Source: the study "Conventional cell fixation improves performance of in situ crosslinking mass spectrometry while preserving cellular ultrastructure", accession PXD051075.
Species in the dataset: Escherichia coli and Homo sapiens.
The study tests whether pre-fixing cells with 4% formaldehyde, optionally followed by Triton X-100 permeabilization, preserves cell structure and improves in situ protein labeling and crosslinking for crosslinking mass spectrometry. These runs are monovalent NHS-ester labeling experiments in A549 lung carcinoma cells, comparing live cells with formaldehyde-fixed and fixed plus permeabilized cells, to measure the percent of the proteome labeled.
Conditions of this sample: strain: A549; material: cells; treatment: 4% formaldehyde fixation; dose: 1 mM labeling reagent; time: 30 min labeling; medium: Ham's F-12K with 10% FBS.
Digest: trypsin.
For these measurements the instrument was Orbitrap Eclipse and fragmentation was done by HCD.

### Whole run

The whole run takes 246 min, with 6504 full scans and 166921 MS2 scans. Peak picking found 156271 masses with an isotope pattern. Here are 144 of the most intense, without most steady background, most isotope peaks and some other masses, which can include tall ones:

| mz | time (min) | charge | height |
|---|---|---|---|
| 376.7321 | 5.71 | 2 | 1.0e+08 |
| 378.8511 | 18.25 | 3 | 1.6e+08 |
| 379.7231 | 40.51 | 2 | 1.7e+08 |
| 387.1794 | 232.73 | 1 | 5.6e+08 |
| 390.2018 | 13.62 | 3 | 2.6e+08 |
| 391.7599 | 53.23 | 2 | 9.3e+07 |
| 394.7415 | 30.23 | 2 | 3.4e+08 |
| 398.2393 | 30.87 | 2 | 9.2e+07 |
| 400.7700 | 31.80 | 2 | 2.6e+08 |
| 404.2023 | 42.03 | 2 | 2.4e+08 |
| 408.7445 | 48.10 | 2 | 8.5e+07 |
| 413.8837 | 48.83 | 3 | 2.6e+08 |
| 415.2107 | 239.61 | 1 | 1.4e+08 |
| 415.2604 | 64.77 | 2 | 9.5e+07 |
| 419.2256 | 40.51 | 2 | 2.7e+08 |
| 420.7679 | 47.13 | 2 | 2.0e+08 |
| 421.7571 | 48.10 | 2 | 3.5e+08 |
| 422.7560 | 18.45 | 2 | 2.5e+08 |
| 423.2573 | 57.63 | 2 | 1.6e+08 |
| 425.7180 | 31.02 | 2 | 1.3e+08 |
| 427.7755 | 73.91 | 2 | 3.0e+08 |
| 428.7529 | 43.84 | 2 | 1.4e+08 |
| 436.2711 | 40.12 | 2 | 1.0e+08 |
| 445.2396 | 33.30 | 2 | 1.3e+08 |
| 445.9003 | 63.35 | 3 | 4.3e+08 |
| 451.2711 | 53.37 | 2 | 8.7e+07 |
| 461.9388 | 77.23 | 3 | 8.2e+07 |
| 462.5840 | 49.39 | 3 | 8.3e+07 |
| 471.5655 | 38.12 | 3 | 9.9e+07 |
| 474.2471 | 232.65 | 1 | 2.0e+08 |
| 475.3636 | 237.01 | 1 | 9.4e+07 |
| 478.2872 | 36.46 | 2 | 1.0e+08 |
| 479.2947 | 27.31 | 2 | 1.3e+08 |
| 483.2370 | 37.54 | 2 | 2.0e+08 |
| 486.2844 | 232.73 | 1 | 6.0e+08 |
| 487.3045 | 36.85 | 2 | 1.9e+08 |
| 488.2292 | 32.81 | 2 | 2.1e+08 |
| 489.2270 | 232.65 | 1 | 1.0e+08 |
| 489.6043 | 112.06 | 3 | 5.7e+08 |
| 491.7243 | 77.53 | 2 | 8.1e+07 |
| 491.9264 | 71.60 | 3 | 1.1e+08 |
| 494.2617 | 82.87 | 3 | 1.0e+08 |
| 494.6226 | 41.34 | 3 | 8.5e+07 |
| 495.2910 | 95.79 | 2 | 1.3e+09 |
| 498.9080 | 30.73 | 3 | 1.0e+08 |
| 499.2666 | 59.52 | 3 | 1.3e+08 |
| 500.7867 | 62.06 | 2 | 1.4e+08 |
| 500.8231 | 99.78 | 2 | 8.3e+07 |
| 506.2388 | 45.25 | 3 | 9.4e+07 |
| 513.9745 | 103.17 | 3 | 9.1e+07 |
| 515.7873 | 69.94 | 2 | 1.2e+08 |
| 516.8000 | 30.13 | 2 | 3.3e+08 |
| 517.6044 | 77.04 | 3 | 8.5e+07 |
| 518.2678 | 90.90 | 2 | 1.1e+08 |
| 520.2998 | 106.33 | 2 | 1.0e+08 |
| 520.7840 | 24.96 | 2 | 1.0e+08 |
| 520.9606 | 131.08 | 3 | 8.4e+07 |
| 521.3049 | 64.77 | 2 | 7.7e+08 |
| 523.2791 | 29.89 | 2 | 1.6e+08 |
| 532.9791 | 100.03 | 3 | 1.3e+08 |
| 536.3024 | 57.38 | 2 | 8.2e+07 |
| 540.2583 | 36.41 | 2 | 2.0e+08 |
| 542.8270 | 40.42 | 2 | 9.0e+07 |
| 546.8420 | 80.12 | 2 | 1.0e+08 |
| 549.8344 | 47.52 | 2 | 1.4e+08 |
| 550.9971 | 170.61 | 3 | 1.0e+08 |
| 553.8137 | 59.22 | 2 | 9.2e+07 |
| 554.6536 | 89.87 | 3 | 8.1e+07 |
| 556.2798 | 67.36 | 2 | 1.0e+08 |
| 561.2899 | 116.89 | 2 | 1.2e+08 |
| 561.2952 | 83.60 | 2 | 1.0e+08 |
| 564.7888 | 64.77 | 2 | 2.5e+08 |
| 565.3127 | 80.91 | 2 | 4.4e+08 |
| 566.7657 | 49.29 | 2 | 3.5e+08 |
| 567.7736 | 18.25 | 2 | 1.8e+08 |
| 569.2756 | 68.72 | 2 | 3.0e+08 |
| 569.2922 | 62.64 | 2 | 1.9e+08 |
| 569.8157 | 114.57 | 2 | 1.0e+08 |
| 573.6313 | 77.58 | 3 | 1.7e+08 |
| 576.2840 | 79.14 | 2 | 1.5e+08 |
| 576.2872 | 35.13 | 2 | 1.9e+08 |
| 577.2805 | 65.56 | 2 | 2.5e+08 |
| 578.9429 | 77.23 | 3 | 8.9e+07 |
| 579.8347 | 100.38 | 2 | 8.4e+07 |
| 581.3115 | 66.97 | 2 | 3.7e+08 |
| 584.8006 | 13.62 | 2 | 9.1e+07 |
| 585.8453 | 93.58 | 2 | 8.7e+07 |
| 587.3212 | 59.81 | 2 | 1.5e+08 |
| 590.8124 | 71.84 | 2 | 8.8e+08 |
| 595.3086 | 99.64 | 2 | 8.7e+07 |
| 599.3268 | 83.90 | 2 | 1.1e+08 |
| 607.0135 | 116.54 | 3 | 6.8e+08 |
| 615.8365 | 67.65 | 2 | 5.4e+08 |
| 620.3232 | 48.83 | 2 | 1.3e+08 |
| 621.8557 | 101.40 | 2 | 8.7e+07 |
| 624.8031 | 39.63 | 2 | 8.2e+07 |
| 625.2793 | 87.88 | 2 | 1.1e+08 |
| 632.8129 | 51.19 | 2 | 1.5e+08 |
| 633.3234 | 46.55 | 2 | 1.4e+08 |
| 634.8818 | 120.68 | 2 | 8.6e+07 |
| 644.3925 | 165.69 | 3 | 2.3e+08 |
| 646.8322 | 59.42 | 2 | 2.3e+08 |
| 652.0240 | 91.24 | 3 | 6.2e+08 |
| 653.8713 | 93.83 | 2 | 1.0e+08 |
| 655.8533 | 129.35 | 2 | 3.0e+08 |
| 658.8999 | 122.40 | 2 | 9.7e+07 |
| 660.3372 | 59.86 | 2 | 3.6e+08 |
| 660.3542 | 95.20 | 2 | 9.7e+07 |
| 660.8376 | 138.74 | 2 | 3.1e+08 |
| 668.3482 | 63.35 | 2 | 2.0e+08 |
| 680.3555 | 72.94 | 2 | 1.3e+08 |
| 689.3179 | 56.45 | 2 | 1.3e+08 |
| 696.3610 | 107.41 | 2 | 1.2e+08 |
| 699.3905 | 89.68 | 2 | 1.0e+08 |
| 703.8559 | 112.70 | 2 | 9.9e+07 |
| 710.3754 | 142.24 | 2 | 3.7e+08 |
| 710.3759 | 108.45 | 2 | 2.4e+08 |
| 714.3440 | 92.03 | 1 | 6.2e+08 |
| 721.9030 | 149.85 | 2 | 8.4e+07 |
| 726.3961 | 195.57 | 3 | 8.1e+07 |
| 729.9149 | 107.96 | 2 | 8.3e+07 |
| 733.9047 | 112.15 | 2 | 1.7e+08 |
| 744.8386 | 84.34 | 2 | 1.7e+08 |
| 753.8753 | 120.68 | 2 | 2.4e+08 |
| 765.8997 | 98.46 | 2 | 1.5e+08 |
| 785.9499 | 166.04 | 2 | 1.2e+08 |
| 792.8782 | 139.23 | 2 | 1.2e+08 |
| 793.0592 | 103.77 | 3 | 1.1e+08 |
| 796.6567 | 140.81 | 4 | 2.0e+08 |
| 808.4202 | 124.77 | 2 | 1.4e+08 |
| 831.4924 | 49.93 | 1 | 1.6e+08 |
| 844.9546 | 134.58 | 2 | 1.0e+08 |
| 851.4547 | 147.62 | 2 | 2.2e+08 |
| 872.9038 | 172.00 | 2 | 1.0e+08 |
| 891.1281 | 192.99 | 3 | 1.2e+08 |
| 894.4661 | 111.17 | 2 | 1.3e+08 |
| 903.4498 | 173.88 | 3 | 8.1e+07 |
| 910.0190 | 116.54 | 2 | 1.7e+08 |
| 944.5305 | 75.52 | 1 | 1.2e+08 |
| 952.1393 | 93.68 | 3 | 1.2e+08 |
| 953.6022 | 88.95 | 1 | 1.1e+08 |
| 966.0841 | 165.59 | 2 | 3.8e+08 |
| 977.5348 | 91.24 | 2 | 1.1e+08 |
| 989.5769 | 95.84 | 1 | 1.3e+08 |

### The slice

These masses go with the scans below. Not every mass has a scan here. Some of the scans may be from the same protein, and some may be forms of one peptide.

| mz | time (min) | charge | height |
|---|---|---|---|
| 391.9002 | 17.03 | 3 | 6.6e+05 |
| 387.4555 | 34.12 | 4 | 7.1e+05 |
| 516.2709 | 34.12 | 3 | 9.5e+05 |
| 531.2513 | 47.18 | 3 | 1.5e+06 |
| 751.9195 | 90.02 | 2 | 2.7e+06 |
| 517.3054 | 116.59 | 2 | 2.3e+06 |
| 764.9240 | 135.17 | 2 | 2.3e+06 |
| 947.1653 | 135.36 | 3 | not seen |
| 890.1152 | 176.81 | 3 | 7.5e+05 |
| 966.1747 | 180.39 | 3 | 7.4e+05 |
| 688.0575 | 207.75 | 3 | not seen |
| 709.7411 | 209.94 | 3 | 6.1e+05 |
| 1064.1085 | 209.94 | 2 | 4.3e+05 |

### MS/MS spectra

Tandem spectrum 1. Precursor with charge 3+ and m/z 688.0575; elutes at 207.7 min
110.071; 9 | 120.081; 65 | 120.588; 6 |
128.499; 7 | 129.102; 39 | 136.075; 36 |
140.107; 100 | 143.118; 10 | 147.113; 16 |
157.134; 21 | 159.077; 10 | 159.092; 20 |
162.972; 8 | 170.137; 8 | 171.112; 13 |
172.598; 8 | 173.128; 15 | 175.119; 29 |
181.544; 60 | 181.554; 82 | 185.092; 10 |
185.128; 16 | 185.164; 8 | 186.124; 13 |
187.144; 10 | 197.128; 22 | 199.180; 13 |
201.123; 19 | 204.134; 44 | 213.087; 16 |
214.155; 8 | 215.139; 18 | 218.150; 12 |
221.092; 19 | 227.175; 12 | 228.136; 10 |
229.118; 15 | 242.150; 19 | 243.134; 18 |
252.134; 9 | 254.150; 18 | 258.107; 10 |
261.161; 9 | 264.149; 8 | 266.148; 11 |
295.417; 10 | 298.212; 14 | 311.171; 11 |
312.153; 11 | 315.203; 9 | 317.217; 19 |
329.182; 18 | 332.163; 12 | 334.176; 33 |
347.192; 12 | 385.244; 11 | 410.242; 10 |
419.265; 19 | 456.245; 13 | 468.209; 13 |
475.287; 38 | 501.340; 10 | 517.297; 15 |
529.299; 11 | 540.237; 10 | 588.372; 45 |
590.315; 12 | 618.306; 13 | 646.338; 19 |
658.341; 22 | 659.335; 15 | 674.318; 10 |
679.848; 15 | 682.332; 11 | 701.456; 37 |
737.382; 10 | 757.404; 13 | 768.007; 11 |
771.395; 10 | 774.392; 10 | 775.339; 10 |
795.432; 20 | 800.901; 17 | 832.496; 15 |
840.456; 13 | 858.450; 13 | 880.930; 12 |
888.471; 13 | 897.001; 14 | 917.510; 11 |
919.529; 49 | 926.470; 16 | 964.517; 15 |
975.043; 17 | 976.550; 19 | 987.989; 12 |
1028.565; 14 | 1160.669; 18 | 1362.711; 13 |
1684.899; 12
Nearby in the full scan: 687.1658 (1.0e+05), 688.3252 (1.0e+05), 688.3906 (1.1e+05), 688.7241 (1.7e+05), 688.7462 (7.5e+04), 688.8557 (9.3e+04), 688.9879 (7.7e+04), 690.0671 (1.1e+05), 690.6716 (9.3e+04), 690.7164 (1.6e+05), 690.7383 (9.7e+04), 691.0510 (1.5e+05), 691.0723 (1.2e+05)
Fragment matches:
| m/z | ion |
|---|---|
| 129.102 | y1-H2O |
| 136.075 | imm Y |
| 147.113 | y1 |
| 186.124 | y2-H2O |
| 204.134 | y2 |
| 221.092 | b2 |
| 228.136 | internal GIG |
| 242.150 | internal AIG |
| 311.171 | internal GK[Propionyl]S-H2O |
| 317.217 | y3 |
| 329.182 | internal GK[Propionyl]S |
| 332.163 | internal SML |
| 334.176 | b3 |
| 385.244 | internal LLSA |
| 475.287 | y5 |
| 588.372 | y6 |
| 701.456 | y7 |
| 832.496 | y8 |
| 919.529 | y9 |
| 1160.669 | y11 |
Candidate: YGLIGLN[Deamidated]GIGK[Propionyl]SMLLSAIGK
Probability correct: 90%
Not ruled out: none
Source protein: ATP-binding cassette sub-family F member 2 (ABCF2, Q9UG63)

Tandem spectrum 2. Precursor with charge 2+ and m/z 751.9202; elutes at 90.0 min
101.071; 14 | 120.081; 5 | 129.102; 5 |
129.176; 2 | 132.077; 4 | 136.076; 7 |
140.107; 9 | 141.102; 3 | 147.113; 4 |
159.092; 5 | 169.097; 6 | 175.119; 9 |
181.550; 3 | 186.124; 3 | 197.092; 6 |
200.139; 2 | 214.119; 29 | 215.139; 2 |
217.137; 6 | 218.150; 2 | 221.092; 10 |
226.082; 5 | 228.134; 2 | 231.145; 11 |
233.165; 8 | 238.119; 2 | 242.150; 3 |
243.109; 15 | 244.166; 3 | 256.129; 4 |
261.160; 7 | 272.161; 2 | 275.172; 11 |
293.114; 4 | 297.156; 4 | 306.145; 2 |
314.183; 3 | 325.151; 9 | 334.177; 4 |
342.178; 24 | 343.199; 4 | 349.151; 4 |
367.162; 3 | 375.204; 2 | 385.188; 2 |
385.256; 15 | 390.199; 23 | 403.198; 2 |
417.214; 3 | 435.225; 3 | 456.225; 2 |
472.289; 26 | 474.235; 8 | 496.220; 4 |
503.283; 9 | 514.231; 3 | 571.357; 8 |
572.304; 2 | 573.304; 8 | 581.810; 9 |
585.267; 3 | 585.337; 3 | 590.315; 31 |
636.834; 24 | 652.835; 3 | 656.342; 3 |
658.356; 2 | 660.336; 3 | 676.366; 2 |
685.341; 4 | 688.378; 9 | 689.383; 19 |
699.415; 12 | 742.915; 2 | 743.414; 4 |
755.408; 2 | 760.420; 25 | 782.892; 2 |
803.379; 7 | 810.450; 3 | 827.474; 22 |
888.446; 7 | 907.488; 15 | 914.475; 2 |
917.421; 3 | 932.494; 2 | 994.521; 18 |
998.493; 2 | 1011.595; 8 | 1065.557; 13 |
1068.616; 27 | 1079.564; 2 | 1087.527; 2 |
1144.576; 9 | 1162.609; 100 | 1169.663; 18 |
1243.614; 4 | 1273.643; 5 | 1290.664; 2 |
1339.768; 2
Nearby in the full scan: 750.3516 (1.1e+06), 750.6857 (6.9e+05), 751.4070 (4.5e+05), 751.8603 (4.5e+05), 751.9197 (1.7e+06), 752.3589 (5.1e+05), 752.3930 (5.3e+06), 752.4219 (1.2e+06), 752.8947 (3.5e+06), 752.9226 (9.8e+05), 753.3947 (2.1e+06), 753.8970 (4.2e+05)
Fragment matches:
| m/z | ion |
|---|---|
| 101.071 | imm Q |
| 136.076 | imm Y |
| 175.119 | y1 |
| 221.092 | b2 |
| 272.161 | internal GLT |
| 334.177 | b3 |
| 343.199 | internal TGK[Propionyl] |
| 385.256 | y3 |
| 417.214 | b4-H2O |
| 435.225 | b4 |
| 472.289 | y4 |
| 474.235 | b5-H2O |
| 571.357 | y5 |
| 585.337 | y10(2+) |
| 658.356 | b6-H2O |
| 676.366 | b6 |
| 699.415 | y6 |
| 742.915 | precursor-H2O(2+) |
| 743.414 | precursor-NH3(2+) |
| 810.450 | y7-NH3 |
| 827.474 | y7 |
| 914.475 | b8-H2O |
| 1011.595 | y8 |
| 1068.616 | y9 |
| 1169.663 | y10 |
| 1339.768 | y12 |
Candidate: YGLTGK[Propionyl]QQVSPIR
Probability correct: 90%
Not ruled out: none
Source protein: ATP-binding cassette sub-family F member 2 (ABCF2, Q9UG63)

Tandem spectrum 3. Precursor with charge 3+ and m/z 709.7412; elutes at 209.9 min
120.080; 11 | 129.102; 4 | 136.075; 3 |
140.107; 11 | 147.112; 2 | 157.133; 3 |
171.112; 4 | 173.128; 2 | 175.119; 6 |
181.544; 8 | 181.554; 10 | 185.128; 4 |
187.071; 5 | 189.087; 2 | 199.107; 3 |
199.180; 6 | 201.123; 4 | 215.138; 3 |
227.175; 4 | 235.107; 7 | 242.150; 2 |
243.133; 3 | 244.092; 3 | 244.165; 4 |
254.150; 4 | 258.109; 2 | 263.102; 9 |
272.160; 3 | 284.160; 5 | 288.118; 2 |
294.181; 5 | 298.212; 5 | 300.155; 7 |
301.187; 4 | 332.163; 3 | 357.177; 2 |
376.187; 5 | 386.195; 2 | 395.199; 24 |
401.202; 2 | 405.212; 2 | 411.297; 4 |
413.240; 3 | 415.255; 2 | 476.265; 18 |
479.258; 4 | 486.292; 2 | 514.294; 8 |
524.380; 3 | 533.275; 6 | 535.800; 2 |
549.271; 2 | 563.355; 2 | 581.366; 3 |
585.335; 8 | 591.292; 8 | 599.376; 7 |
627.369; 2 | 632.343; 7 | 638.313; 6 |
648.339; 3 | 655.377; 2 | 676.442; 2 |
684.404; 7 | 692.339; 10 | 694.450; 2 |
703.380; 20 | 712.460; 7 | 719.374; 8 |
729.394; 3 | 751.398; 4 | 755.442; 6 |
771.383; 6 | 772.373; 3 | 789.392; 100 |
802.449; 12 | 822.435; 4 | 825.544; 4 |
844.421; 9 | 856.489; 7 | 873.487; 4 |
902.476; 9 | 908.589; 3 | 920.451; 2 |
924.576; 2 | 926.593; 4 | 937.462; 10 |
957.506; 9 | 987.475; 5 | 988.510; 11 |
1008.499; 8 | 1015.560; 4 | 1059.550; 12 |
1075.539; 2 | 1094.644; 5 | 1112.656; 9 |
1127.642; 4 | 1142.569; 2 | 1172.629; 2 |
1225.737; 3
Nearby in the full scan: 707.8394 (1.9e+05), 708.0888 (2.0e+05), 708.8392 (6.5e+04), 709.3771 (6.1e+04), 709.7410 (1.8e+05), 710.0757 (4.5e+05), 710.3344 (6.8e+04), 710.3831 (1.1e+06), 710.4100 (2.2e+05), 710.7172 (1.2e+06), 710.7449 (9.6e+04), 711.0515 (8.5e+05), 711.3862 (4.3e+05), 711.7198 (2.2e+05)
Fragment matches:
| m/z | ion |
|---|---|
| 175.119 | y1 |
| 189.087 | b2 |
| 254.150 | internal LTG-H2O |
| 272.160 | internal LTG |
| 284.160 | b3-H2O |
| 288.118 | internal TGE |
| 300.155 | internal GEL |
| 386.195 | y7-H2O(2+) |
| 395.199 | y7(2+) |
| 401.202 | internal LTGE |
| 411.297 | internal LLK[Propionyl] |
| 413.240 | internal GELL |
| 415.255 | b4 |
| 476.265 | y4 |
| 524.380 | internal LLK[Propionyl]L |
| 581.366 | b5-H2O |
| 591.292 | y5 |
| 599.376 | b5 |
| 692.339 | y6 |
| 694.450 | b6-H2O |
| 712.460 | b6 |
| 771.383 | y7-H2O |
| 772.373 | y7-NH3 |
| 789.392 | y7 |
| 825.544 | b7 |
| 902.476 | y8 |
| 908.589 | b8-H2O |
| 926.593 | b8 |
| 1015.560 | y9 |
| 1094.644 | b10-H2O |
| 1112.656 | b10 |
| 1225.737 | b11 |
Candidate: STLLK[Propionyl]LLTGELLPTDGMIR
Probability correct: 90%
Not ruled out: none
Source protein: ATP-binding cassette sub-family F member 2 (ABCF2, Q9UG63)

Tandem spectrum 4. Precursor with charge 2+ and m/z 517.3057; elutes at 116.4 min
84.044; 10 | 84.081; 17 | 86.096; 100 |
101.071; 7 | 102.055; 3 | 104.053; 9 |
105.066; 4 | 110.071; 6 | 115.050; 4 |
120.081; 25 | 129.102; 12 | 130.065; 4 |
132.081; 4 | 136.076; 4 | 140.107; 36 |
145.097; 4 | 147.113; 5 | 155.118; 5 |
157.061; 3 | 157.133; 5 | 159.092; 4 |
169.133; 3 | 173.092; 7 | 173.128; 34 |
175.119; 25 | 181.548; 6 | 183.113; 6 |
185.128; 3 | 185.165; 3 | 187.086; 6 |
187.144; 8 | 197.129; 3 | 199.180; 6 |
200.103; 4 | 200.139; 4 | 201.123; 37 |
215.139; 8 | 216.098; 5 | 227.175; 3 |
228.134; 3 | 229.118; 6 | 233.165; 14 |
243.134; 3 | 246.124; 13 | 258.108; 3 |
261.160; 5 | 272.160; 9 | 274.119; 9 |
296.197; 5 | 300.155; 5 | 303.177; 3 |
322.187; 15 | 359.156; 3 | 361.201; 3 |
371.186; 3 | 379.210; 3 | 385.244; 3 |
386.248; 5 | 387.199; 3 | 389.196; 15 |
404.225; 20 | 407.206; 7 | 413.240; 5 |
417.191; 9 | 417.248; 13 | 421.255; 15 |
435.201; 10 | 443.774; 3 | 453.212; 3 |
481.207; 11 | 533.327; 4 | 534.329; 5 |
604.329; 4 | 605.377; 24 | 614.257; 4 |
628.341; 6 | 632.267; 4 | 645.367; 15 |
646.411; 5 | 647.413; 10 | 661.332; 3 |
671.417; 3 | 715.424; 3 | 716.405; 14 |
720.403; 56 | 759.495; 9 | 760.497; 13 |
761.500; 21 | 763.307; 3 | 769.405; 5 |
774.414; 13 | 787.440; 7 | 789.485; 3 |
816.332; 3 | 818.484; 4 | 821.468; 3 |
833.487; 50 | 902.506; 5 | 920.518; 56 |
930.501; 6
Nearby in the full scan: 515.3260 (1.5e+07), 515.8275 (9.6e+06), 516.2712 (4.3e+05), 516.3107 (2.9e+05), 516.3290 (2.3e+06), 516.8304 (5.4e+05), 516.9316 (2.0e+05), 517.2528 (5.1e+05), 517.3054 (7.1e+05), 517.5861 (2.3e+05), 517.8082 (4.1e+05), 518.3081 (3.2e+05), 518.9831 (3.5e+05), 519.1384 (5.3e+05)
Fragment matches:
| m/z | ion |
|---|---|
| 86.096 | imm L/I |
| 120.081 | imm F |
| 173.128 | a2 |
| 175.119 | y1 |
| 183.113 | b2-H2O |
| 201.123 | b2 |
| 229.118 | internal LD |
| 272.160 | internal DK[Propionyl]-CO |
| 296.197 | b3-H2O |
| 300.155 | internal DK[Propionyl] |
| 322.187 | y2 |
| 404.225 | y3-NH3 |
| 413.240 | internal LDK[Propionyl] |
| 417.248 | y6(2+) |
| 421.255 | y3 |
| 605.377 | y4 |
| 720.403 | y5 |
| 833.487 | y6 |
| 902.506 | y7-H2O |
| 920.518 | y7 |
Candidate: LSLDK[Propionyl]VFR
Probability correct: 90%
Not ruled out: none
Source protein: Stomatin-like protein 2, mitochondrial (STOML2, Q9UJZ1)

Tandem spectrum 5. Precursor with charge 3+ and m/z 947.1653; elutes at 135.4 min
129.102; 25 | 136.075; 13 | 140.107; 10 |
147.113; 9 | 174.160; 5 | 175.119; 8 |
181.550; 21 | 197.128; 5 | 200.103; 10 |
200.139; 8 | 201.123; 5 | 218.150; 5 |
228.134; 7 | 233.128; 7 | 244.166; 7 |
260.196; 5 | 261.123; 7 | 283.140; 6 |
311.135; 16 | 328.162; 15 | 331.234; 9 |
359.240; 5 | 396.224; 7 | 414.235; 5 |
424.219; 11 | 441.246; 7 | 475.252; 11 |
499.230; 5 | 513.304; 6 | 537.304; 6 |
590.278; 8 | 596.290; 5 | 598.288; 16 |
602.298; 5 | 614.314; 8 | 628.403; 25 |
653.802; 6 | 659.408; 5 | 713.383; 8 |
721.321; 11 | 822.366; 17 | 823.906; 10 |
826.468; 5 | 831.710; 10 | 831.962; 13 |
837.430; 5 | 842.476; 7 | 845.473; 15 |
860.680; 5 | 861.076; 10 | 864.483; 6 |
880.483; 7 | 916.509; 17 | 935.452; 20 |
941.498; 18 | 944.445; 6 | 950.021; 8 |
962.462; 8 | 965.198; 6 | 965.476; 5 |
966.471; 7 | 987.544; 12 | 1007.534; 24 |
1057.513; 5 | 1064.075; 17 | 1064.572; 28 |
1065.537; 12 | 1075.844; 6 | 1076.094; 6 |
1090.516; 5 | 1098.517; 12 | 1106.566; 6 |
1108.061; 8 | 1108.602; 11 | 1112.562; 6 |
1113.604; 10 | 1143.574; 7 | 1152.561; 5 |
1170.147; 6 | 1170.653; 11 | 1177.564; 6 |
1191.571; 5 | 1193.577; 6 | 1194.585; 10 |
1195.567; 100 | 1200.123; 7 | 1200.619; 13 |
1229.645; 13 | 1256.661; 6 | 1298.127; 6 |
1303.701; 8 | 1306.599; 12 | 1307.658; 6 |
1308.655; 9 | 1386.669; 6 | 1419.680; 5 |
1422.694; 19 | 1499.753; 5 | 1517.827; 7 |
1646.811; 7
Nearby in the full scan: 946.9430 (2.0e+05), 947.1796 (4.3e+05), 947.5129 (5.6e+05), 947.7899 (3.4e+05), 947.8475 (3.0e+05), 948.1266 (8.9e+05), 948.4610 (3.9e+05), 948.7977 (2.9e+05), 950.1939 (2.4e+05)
Fragment matches:
| m/z | ion |
|---|---|
| 129.102 | y1-H2O |
| 147.113 | y1 |
| 200.103 | b2 |
| 201.123 | y2-NH3 |
| 218.150 | y2 |
| 311.135 | b3-NH3 |
| 328.162 | b3 |
| 331.234 | y3 |
| 414.235 | y9-H2O(2+) |
| 424.219 | b4-NH3 |
| 441.246 | b4 |
| 537.304 | b5-NH3 |
| 659.408 | y7 |
| 845.473 | y9 |
| 916.509 | y10 |
| 987.544 | y11 |
| 1108.061 | y22(2+) |
| 1143.574 | y23(2+) |
| 1200.123 | y24(2+) |
| 1200.619 | y24(2+) isotope |
| 1229.645 | y13 |
| 1256.661 | y25(2+) |
Candidate: QAQILASEAEKAEQINQAAGEASAVLAK
Probability correct: 90%
Not ruled out: none
Source protein: Stomatin-like protein 2, mitochondrial (STOML2, Q9UJZ1)
Probable co-eluting peptide: AKC[Carbamidomethyl]ELSSSVQTDINLPYLTMDSSGPK, charge 3, m/z 947.79; its peaks: b2 200.139, y2 244.166, y5 475.252, y6 590.278, b5 602.298, y7 721.321, y8 822.366, y9 935.452, b9 962.462, b10 1090.516, y10 1098.517, b11 1191.571, y11 1195.567, b12 1306.599, y12 1308.655, b13 1419.680, y13 1422.694, b15 1646.811

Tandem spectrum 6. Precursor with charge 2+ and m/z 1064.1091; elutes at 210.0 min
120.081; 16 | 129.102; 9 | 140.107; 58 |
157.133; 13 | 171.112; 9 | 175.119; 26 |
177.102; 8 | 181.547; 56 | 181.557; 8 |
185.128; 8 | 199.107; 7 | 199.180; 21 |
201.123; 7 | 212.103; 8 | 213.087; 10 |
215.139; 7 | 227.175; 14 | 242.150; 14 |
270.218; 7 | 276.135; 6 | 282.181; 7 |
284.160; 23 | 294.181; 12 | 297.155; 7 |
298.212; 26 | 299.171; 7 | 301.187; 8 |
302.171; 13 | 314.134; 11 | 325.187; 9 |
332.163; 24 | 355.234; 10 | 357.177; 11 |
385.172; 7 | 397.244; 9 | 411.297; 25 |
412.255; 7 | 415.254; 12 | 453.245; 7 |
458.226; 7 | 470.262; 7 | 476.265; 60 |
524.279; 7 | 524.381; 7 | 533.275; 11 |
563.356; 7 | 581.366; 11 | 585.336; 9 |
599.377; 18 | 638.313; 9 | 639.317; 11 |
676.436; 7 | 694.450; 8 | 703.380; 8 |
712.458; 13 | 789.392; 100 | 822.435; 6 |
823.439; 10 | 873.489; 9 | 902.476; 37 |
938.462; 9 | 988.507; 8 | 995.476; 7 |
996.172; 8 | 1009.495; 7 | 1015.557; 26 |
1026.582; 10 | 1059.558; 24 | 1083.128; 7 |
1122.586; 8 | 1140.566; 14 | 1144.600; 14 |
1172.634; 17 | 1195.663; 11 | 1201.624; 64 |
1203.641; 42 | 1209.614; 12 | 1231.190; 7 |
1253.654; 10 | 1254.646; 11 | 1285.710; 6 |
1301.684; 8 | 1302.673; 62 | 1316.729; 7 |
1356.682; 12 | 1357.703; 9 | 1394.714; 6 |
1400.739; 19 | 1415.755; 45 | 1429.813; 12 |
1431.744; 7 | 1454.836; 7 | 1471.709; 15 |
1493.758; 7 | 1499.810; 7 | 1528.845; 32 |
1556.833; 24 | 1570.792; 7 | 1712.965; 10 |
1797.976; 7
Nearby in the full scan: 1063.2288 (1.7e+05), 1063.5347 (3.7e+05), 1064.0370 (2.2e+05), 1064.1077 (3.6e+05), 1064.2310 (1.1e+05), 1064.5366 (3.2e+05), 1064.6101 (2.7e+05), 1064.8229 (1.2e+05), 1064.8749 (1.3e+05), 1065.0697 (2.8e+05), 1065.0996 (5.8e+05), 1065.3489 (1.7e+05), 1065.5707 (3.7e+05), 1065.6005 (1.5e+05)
The same neutral mass as scan 3, in a different charge state and at about the same time. Recurring here: scan 3's b4, b5, b6, y1, y4, y7, y8 and y9.
Fragment matches:
| m/z | ion |
|---|---|
| 175.119 | y1 |
| 284.160 | b3-H2O |
| 302.171 | b3 |
| 314.134 | internal PTD |
| 397.244 | b4-H2O |
| 411.297 | internal LLK[Propionyl] |
| 415.254 | b4 |
| 476.265 | y4 |
| 524.381 | internal LLK[Propionyl]L |
| 581.366 | b5-H2O |
| 599.377 | b5 |
| 694.450 | b6-H2O |
| 712.458 | b6 |
| 789.392 | y7 |
| 902.476 | y8 |
| 1015.557 | y9 |
| 1144.600 | y10 |
| 1201.624 | y11 |
| 1302.673 | y12 |
| 1415.755 | y13 |
| 1528.845 | y14 |
| 1712.965 | y15 |
Candidate: STLLK[Propionyl]LLTGELLPTDGMIR
Probability correct: 90%
Not ruled out: none
Source protein: ATP-binding cassette sub-family F member 2 (ABCF2, Q9UG63)

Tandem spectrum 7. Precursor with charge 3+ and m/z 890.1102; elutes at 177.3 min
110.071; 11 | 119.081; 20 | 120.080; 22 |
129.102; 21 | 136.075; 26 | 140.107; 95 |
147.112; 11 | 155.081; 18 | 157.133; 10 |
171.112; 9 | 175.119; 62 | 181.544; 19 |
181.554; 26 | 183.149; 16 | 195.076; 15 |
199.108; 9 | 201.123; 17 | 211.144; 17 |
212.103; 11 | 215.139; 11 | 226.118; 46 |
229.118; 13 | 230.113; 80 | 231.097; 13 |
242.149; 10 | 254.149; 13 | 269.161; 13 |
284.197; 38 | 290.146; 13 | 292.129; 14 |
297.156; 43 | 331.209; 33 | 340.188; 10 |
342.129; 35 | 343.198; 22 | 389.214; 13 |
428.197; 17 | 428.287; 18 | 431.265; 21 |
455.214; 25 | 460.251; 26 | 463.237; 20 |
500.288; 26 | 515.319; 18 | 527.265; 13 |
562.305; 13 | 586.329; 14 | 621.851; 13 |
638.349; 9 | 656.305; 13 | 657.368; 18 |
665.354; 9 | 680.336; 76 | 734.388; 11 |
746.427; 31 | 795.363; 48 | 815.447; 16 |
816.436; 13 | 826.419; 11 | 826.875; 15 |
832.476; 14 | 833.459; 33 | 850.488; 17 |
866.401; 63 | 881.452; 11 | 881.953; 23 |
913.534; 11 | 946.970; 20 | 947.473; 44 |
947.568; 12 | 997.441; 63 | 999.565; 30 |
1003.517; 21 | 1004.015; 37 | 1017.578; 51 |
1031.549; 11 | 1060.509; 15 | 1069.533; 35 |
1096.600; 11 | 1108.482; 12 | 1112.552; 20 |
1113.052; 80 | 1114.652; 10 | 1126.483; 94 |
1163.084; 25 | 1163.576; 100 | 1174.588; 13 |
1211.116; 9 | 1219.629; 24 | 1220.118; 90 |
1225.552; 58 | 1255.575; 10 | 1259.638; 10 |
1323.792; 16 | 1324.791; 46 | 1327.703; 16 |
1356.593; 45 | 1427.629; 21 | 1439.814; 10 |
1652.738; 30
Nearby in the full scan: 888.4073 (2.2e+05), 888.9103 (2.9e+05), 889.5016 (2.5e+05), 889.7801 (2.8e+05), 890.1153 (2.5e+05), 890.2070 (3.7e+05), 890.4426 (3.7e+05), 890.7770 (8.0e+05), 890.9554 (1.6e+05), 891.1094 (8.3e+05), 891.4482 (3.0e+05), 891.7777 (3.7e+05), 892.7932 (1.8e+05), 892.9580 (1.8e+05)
Fragment matches:
| m/z | ion |
|---|---|
| 120.080 | imm F |
| 175.119 | y1 |
| 212.103 | b2-H2O |
| 230.113 | b2 |
| 331.209 | y3 |
| 343.198 | b3 |
| 586.329 | internal PVIFE |
| 816.436 | y14(2+) |
| 881.953 | y15(2+) |
| 947.473 | y16(2+) |
| 1004.015 | y17(2+) |
| 1031.549 | y9 |
| 1069.533 | y18(2+) |
| 1113.052 | y19(2+) |
| 1163.576 | y20(2+) |
| 1211.116 | y21-H2O(2+) |
| 1220.118 | y21(2+) |
Candidate: TQLTSMLMMN[Deamidated]LESRPVIFEDVGR
Probability correct: 90%
Not ruled out: none
Source protein: Mitochondrial-processing peptidase subunit alpha (PMPCA, Q10713)

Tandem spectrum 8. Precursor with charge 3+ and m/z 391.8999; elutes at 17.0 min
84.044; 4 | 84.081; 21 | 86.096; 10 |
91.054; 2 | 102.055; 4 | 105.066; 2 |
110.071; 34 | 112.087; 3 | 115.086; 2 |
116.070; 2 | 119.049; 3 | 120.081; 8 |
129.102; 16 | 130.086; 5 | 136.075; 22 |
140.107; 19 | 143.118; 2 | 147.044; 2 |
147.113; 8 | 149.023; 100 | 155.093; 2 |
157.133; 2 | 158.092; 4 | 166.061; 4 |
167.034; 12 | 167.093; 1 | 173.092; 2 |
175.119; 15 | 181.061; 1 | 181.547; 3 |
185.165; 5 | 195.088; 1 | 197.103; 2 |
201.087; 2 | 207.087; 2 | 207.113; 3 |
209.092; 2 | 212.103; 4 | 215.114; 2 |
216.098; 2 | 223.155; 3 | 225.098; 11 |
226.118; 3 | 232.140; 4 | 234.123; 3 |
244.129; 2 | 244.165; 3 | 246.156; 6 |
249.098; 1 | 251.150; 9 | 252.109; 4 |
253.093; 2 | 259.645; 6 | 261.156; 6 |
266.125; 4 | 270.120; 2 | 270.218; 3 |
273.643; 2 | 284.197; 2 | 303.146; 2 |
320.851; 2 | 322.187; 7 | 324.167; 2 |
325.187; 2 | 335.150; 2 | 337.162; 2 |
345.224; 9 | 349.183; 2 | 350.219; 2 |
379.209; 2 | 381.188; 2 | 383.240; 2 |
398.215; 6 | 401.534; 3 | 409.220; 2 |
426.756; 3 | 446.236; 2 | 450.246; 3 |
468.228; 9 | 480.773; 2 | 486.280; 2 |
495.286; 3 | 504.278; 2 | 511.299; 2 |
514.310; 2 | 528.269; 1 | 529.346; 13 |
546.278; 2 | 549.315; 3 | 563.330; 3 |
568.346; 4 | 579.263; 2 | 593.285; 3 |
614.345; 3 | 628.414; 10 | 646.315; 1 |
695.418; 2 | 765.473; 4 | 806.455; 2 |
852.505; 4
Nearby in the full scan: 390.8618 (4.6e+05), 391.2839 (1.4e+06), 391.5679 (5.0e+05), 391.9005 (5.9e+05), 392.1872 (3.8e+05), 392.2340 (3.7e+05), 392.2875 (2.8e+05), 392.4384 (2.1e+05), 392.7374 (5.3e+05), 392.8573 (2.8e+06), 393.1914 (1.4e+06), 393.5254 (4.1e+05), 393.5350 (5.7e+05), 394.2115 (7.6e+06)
Fragment matches:
| m/z | ion |
|---|---|
| 86.096 | imm L/I |
| 110.071 | imm H |
| 112.087 | imm R-NH3 |
| 157.133 | a1 |
| 158.092 | y1-NH3 |
| 175.119 | y1 |
| 215.114 | y2-NH3 |
| 232.140 | y2 |
| 273.643 | b4(2+) |
| 322.187 | b2 |
| 324.167 | internal SHV |
| 345.224 | y3 |
| 383.240 | y6(2+) |
| 409.220 | b3 |
| 426.756 | y7(2+) |
| 486.280 | y8-H2O(2+) |
| 495.286 | y8(2+) |
| 528.269 | b4-H2O |
| 529.346 | y4 |
| 546.278 | b4 |
| 628.414 | y5 |
| 765.473 | y6 |
| 852.505 | y7 |
Candidate: K[Propionyl]HSHVK[Propionyl]IGR
Probability correct: 85%
Not ruled out: another sequence or form (15%)
Source protein: ATP-binding cassette sub-family F member 2 (ABCF2, Q9UG63)

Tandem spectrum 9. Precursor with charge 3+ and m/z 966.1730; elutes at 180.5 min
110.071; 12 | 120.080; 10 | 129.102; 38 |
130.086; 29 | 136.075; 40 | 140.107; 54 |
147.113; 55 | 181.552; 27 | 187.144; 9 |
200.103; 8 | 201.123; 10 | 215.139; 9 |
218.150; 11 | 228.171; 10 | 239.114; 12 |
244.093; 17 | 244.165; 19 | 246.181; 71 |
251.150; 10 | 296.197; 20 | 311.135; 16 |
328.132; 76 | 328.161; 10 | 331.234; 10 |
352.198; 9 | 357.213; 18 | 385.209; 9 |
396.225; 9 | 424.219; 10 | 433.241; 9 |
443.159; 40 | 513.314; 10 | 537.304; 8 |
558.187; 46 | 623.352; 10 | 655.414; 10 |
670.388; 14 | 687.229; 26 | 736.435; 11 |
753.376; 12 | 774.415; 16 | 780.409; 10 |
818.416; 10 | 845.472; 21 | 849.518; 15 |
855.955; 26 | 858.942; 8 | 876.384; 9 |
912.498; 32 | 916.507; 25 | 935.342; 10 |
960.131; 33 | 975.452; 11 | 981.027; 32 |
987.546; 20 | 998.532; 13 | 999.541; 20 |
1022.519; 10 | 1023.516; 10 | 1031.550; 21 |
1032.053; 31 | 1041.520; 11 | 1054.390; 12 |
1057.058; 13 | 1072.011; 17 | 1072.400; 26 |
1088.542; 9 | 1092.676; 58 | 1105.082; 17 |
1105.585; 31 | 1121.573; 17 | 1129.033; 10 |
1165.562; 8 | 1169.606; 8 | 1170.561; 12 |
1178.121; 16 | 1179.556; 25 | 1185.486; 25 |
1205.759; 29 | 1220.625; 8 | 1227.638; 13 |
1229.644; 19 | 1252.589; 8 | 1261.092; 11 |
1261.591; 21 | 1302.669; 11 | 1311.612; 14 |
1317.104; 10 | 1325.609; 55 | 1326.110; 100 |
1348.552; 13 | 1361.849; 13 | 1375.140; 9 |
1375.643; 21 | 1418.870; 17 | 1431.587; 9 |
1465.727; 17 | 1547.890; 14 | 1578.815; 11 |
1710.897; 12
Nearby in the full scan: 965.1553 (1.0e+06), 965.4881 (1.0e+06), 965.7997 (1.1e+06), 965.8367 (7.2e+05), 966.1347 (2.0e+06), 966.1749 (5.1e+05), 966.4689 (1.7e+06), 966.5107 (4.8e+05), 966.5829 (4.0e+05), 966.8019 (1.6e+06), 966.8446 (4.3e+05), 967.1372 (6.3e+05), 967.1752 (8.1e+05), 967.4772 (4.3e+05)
Fragment matches:
| m/z | ion |
|---|---|
| 129.102 | y1-H2O |
| 130.086 | y1-NH3 |
| 147.113 | y1 |
| 200.103 | b2 |
| 201.123 | y2-NH3 |
| 218.150 | y2 |
| 311.135 | b3-NH3 |
| 328.161 | b3 |
| 331.234 | y3 |
| 424.219 | b4-NH3 |
| 537.304 | b5-NH3 |
| 845.472 | y9 |
| 916.507 | y10 |
| 987.546 | y11 |
| 1023.516 | b10-H2O |
| 1041.520 | b10 |
| 1229.644 | y13 |
Candidate: QAQILASEAEK[Propionyl]AEQINQAAGEASAVLAK at M+1
Probability correct: 40%
Not ruled out: another sequence or form (60%)
Source protein: Stomatin-like protein 2, mitochondrial (STOML2, Q9UJZ1), if the peptide is right

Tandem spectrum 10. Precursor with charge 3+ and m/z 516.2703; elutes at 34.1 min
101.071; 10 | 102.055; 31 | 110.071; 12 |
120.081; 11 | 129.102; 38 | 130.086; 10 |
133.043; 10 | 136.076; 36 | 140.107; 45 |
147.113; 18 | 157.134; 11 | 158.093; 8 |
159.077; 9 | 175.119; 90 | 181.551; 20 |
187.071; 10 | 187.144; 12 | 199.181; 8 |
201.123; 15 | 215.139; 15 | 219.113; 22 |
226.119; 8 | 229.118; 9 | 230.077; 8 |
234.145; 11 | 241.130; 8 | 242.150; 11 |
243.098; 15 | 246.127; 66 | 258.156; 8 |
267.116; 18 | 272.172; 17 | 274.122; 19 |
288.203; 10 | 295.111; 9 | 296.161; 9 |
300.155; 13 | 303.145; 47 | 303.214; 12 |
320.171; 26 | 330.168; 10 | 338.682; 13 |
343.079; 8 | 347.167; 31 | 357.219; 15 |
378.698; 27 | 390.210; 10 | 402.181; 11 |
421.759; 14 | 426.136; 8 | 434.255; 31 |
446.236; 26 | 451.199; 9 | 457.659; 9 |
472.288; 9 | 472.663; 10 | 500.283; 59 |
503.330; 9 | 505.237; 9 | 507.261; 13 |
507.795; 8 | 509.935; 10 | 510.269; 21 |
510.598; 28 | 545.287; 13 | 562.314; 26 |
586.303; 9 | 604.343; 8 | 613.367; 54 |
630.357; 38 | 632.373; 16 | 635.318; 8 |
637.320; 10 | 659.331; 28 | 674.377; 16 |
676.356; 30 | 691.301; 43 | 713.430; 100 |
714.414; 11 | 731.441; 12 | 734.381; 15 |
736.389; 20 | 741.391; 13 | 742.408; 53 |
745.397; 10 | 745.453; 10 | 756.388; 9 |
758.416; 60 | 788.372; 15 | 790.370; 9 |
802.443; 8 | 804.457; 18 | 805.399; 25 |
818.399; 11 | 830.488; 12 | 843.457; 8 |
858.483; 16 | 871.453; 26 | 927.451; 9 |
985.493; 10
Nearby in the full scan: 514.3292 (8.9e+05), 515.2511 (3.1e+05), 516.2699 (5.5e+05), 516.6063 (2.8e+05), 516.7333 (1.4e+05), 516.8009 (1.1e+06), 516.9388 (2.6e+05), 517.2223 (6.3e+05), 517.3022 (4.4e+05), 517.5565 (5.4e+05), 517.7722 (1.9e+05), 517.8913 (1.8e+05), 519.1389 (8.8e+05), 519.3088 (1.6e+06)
Fragment matches:
| m/z | ion |
|---|---|
| 101.071 | imm Q |
| 102.055 | imm E |
| 158.093 | y1-NH3 |
| 175.119 | y1 |
| 241.130 | b2-NH3 |
| 258.156 | b2 |
| 303.214 | y2 |
| 330.168 | y5-NH3(2+) |
| 338.682 | y5(2+) |
| 434.255 | y3 |
| 472.288 | a4 |
| 500.283 | b4 |
| 510.269 | precursor-H2O(3+) |
| 510.598 | precursor-NH3(3+) |
| 545.287 | y4-NH3 |
| 562.314 | y4 |
| 613.367 | b5 |
| 659.331 | y5-NH3 |
| 676.356 | y5 |
| 714.414 | a6 |
| 742.408 | b6 |
| 788.372 | y6-NH3 |
| 805.399 | y6 |
| 843.457 | a7 |
| 871.453 | b7 |
| 985.493 | b8 |
Candidate: TRLELEENQMKR
Probability correct: 99%
Not ruled out: none
Source protein: ATP-binding cassette sub-family F member 2 (ABCF2, Q9UG63)

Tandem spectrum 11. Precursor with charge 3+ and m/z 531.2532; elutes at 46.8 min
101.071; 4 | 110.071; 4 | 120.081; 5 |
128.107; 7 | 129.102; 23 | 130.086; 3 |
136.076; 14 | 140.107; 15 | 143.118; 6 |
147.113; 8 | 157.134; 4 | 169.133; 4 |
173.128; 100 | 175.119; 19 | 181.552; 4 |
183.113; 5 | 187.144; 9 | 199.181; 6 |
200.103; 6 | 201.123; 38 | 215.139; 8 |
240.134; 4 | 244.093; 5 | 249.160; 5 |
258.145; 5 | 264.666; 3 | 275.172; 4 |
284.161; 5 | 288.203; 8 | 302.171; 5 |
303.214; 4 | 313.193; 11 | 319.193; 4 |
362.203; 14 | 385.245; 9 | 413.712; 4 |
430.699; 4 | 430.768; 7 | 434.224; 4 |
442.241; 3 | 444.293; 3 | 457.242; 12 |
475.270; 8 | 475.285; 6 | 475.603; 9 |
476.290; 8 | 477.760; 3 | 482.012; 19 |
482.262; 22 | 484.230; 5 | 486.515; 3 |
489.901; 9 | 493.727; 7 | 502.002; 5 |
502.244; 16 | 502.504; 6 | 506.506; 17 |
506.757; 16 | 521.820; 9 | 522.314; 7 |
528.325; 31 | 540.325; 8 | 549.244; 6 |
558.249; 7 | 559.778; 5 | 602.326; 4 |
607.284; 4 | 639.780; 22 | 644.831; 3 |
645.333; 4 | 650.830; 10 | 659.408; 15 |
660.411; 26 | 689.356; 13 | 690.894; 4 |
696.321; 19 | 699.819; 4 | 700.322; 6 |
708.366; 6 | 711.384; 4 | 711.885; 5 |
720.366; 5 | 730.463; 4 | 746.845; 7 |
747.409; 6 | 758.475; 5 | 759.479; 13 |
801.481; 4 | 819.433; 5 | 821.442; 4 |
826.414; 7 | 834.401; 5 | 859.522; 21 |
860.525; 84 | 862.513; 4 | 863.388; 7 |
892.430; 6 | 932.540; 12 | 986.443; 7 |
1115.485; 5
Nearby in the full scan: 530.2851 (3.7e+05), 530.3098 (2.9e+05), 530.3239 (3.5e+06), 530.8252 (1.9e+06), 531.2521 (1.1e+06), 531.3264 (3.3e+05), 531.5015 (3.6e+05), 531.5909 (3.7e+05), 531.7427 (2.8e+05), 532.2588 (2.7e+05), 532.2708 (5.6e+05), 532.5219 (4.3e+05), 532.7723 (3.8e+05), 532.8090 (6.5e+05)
Fragment matches:
| m/z | ion |
|---|---|
| 101.071 | imm Q |
| 110.071 | imm H |
| 136.076 | imm Y |
| 173.128 | a2 |
| 175.119 | y1 |
| 183.113 | b2-H2O |
| 201.123 | b2 |
| 288.203 | y2 |
| 413.712 | y7(2+) |
| 457.242 | y4-NH3 |
| 493.727 | y8(2+) |
| 549.244 | y9-H2O(2+) |
| 558.249 | y9(2+) |
| 602.326 | y5 |
| 639.780 | y10(2+) |
| 689.356 | y6 |
| 696.321 | y11(2+) |
| 700.322 | b12-H2O(2+) |
| 746.845 | y12(2+) |
| 826.414 | y7 |
| 986.443 | y8 |
| 1115.485 | y9 |
Candidate: VTLYEC[Carbamidomethyl]HSQGEIR
Probability correct: 99%
Not ruled out: none
Source protein: Polycomb protein EED (EED, O75530)

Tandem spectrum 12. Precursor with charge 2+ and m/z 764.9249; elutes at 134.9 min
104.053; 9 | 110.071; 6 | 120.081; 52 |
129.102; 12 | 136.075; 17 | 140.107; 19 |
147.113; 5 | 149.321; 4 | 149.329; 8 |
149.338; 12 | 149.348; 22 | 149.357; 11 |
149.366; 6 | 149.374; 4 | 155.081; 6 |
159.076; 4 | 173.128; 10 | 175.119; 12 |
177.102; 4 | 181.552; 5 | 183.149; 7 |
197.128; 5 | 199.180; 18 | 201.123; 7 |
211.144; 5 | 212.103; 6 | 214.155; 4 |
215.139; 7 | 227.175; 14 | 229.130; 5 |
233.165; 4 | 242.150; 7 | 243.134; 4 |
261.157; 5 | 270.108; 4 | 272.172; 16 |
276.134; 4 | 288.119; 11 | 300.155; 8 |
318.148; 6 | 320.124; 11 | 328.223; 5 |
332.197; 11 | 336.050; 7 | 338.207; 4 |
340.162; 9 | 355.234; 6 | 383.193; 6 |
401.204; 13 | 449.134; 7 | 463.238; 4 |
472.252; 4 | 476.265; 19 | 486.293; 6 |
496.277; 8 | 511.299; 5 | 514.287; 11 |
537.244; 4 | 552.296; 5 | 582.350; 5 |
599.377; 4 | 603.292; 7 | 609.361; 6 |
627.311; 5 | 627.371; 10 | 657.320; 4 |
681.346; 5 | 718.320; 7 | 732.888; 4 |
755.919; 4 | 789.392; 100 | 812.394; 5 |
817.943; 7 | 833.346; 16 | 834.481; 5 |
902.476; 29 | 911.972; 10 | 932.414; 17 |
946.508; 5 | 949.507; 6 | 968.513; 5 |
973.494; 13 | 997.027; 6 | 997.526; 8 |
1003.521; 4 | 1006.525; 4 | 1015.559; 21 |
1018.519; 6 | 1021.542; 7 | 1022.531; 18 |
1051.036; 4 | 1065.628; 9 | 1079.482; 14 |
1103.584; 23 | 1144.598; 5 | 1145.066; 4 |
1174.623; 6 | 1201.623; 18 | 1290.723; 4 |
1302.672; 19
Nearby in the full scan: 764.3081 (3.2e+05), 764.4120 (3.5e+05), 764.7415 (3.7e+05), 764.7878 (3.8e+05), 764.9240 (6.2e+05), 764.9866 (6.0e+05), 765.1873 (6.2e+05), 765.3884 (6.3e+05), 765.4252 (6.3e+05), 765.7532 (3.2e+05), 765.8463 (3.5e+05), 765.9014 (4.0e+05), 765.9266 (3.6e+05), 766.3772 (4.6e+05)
Relative to scan 3, this peptide measures about 598.37 Da lighter. Recurring here: that scan's y1, y4, y7, y8 and y9. Shifted by that mass: scan 3's b7 to 227.175 (b2 here), b8 to 328.223 (b3 here), b10 to 514.287 (b5 here), b11 to 627.371 (b6 here).
Fragment matches:
| m/z | ion |
|---|---|
| 104.053 | imm M |
| 175.119 | y1 |
| 199.180 | a2 |
| 227.175 | b2 |
| 270.108 | internal TGE-H2O |
| 288.119 | internal TGE |
| 300.155 | internal GEL |
| 328.223 | b3 |
| 401.204 | internal LTGE |
| 476.265 | y4 |
| 486.293 | a5 |
| 496.277 | b5-H2O |
| 514.287 | b5 |
| 599.377 | a6 |
| 609.361 | b6-H2O |
| 627.371 | b6 |
| 755.919 | precursor-H2O(2+) |
| 789.392 | y7 |
| 902.476 | y8 |
| 1015.559 | y9 |
| 1144.598 | y10 |
| 1201.623 | y11 |
| 1302.672 | y12 |
Candidate: LLTGELLPTDGMIR
Probability correct: 99%
Not ruled out: none
Source protein: ATP-binding cassette sub-family F member 2 (ABCF2, Q9UG63)

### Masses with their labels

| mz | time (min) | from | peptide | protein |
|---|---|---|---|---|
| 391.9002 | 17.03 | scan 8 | K[Propionyl]HSHVK[Propionyl]IGR | ABCF2 |
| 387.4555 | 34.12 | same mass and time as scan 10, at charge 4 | TRLELEENQMKR | ABCF2 |
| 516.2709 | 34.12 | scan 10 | TRLELEENQMKR | ABCF2 |
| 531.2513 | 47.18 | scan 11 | VTLYEC[Carbamidomethyl]HSQGEIR | EED |
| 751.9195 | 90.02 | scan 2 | YGLTGK[Propionyl]QQVSPIR | ABCF2 |
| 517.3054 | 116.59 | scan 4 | LSLDK[Propionyl]VFR | STOML2 |
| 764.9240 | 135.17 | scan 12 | LLTGELLPTDGMIR | ABCF2 |
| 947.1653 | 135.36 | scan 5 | QAQILASEAEKAEQINQAAGEASAVLAK | STOML2 |
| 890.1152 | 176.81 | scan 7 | TQLTSMLMMN[Deamidated]LESRPVIFEDVGR | PMPCA |
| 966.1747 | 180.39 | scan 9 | QAQILASEAEK[Propionyl]AEQINQAAGEASAVLAK at M+1 (only a guess) | STOML2, if the peptide is right |
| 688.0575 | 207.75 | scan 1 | YGLIGLN[Deamidated]GIGK[Propionyl]SMLLSAIGK | ABCF2 |
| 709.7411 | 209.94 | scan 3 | STLLK[Propionyl]LLTGELLPTDGMIR | ABCF2 |
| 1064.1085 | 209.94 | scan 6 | STLLK[Propionyl]LLTGELLPTDGMIR | ABCF2 |

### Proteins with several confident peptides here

- Scans 1, 2, 3, 6, 8, 10 and 12: 6 peptides of ATP-binding cassette sub-family F member 2 (ABCF2, Q9UG63). These scans cover residues 114-133, 316-327, 437-464 and 503-515 of its 623 residues.
- Scans 4 and 5: 2 peptides of Stomatin-like protein 2, mitochondrial (STOML2, Q9UJZ1). These scans cover residues 141-148 and 223-250 of its 356 residues. Scan 9 may belong here too.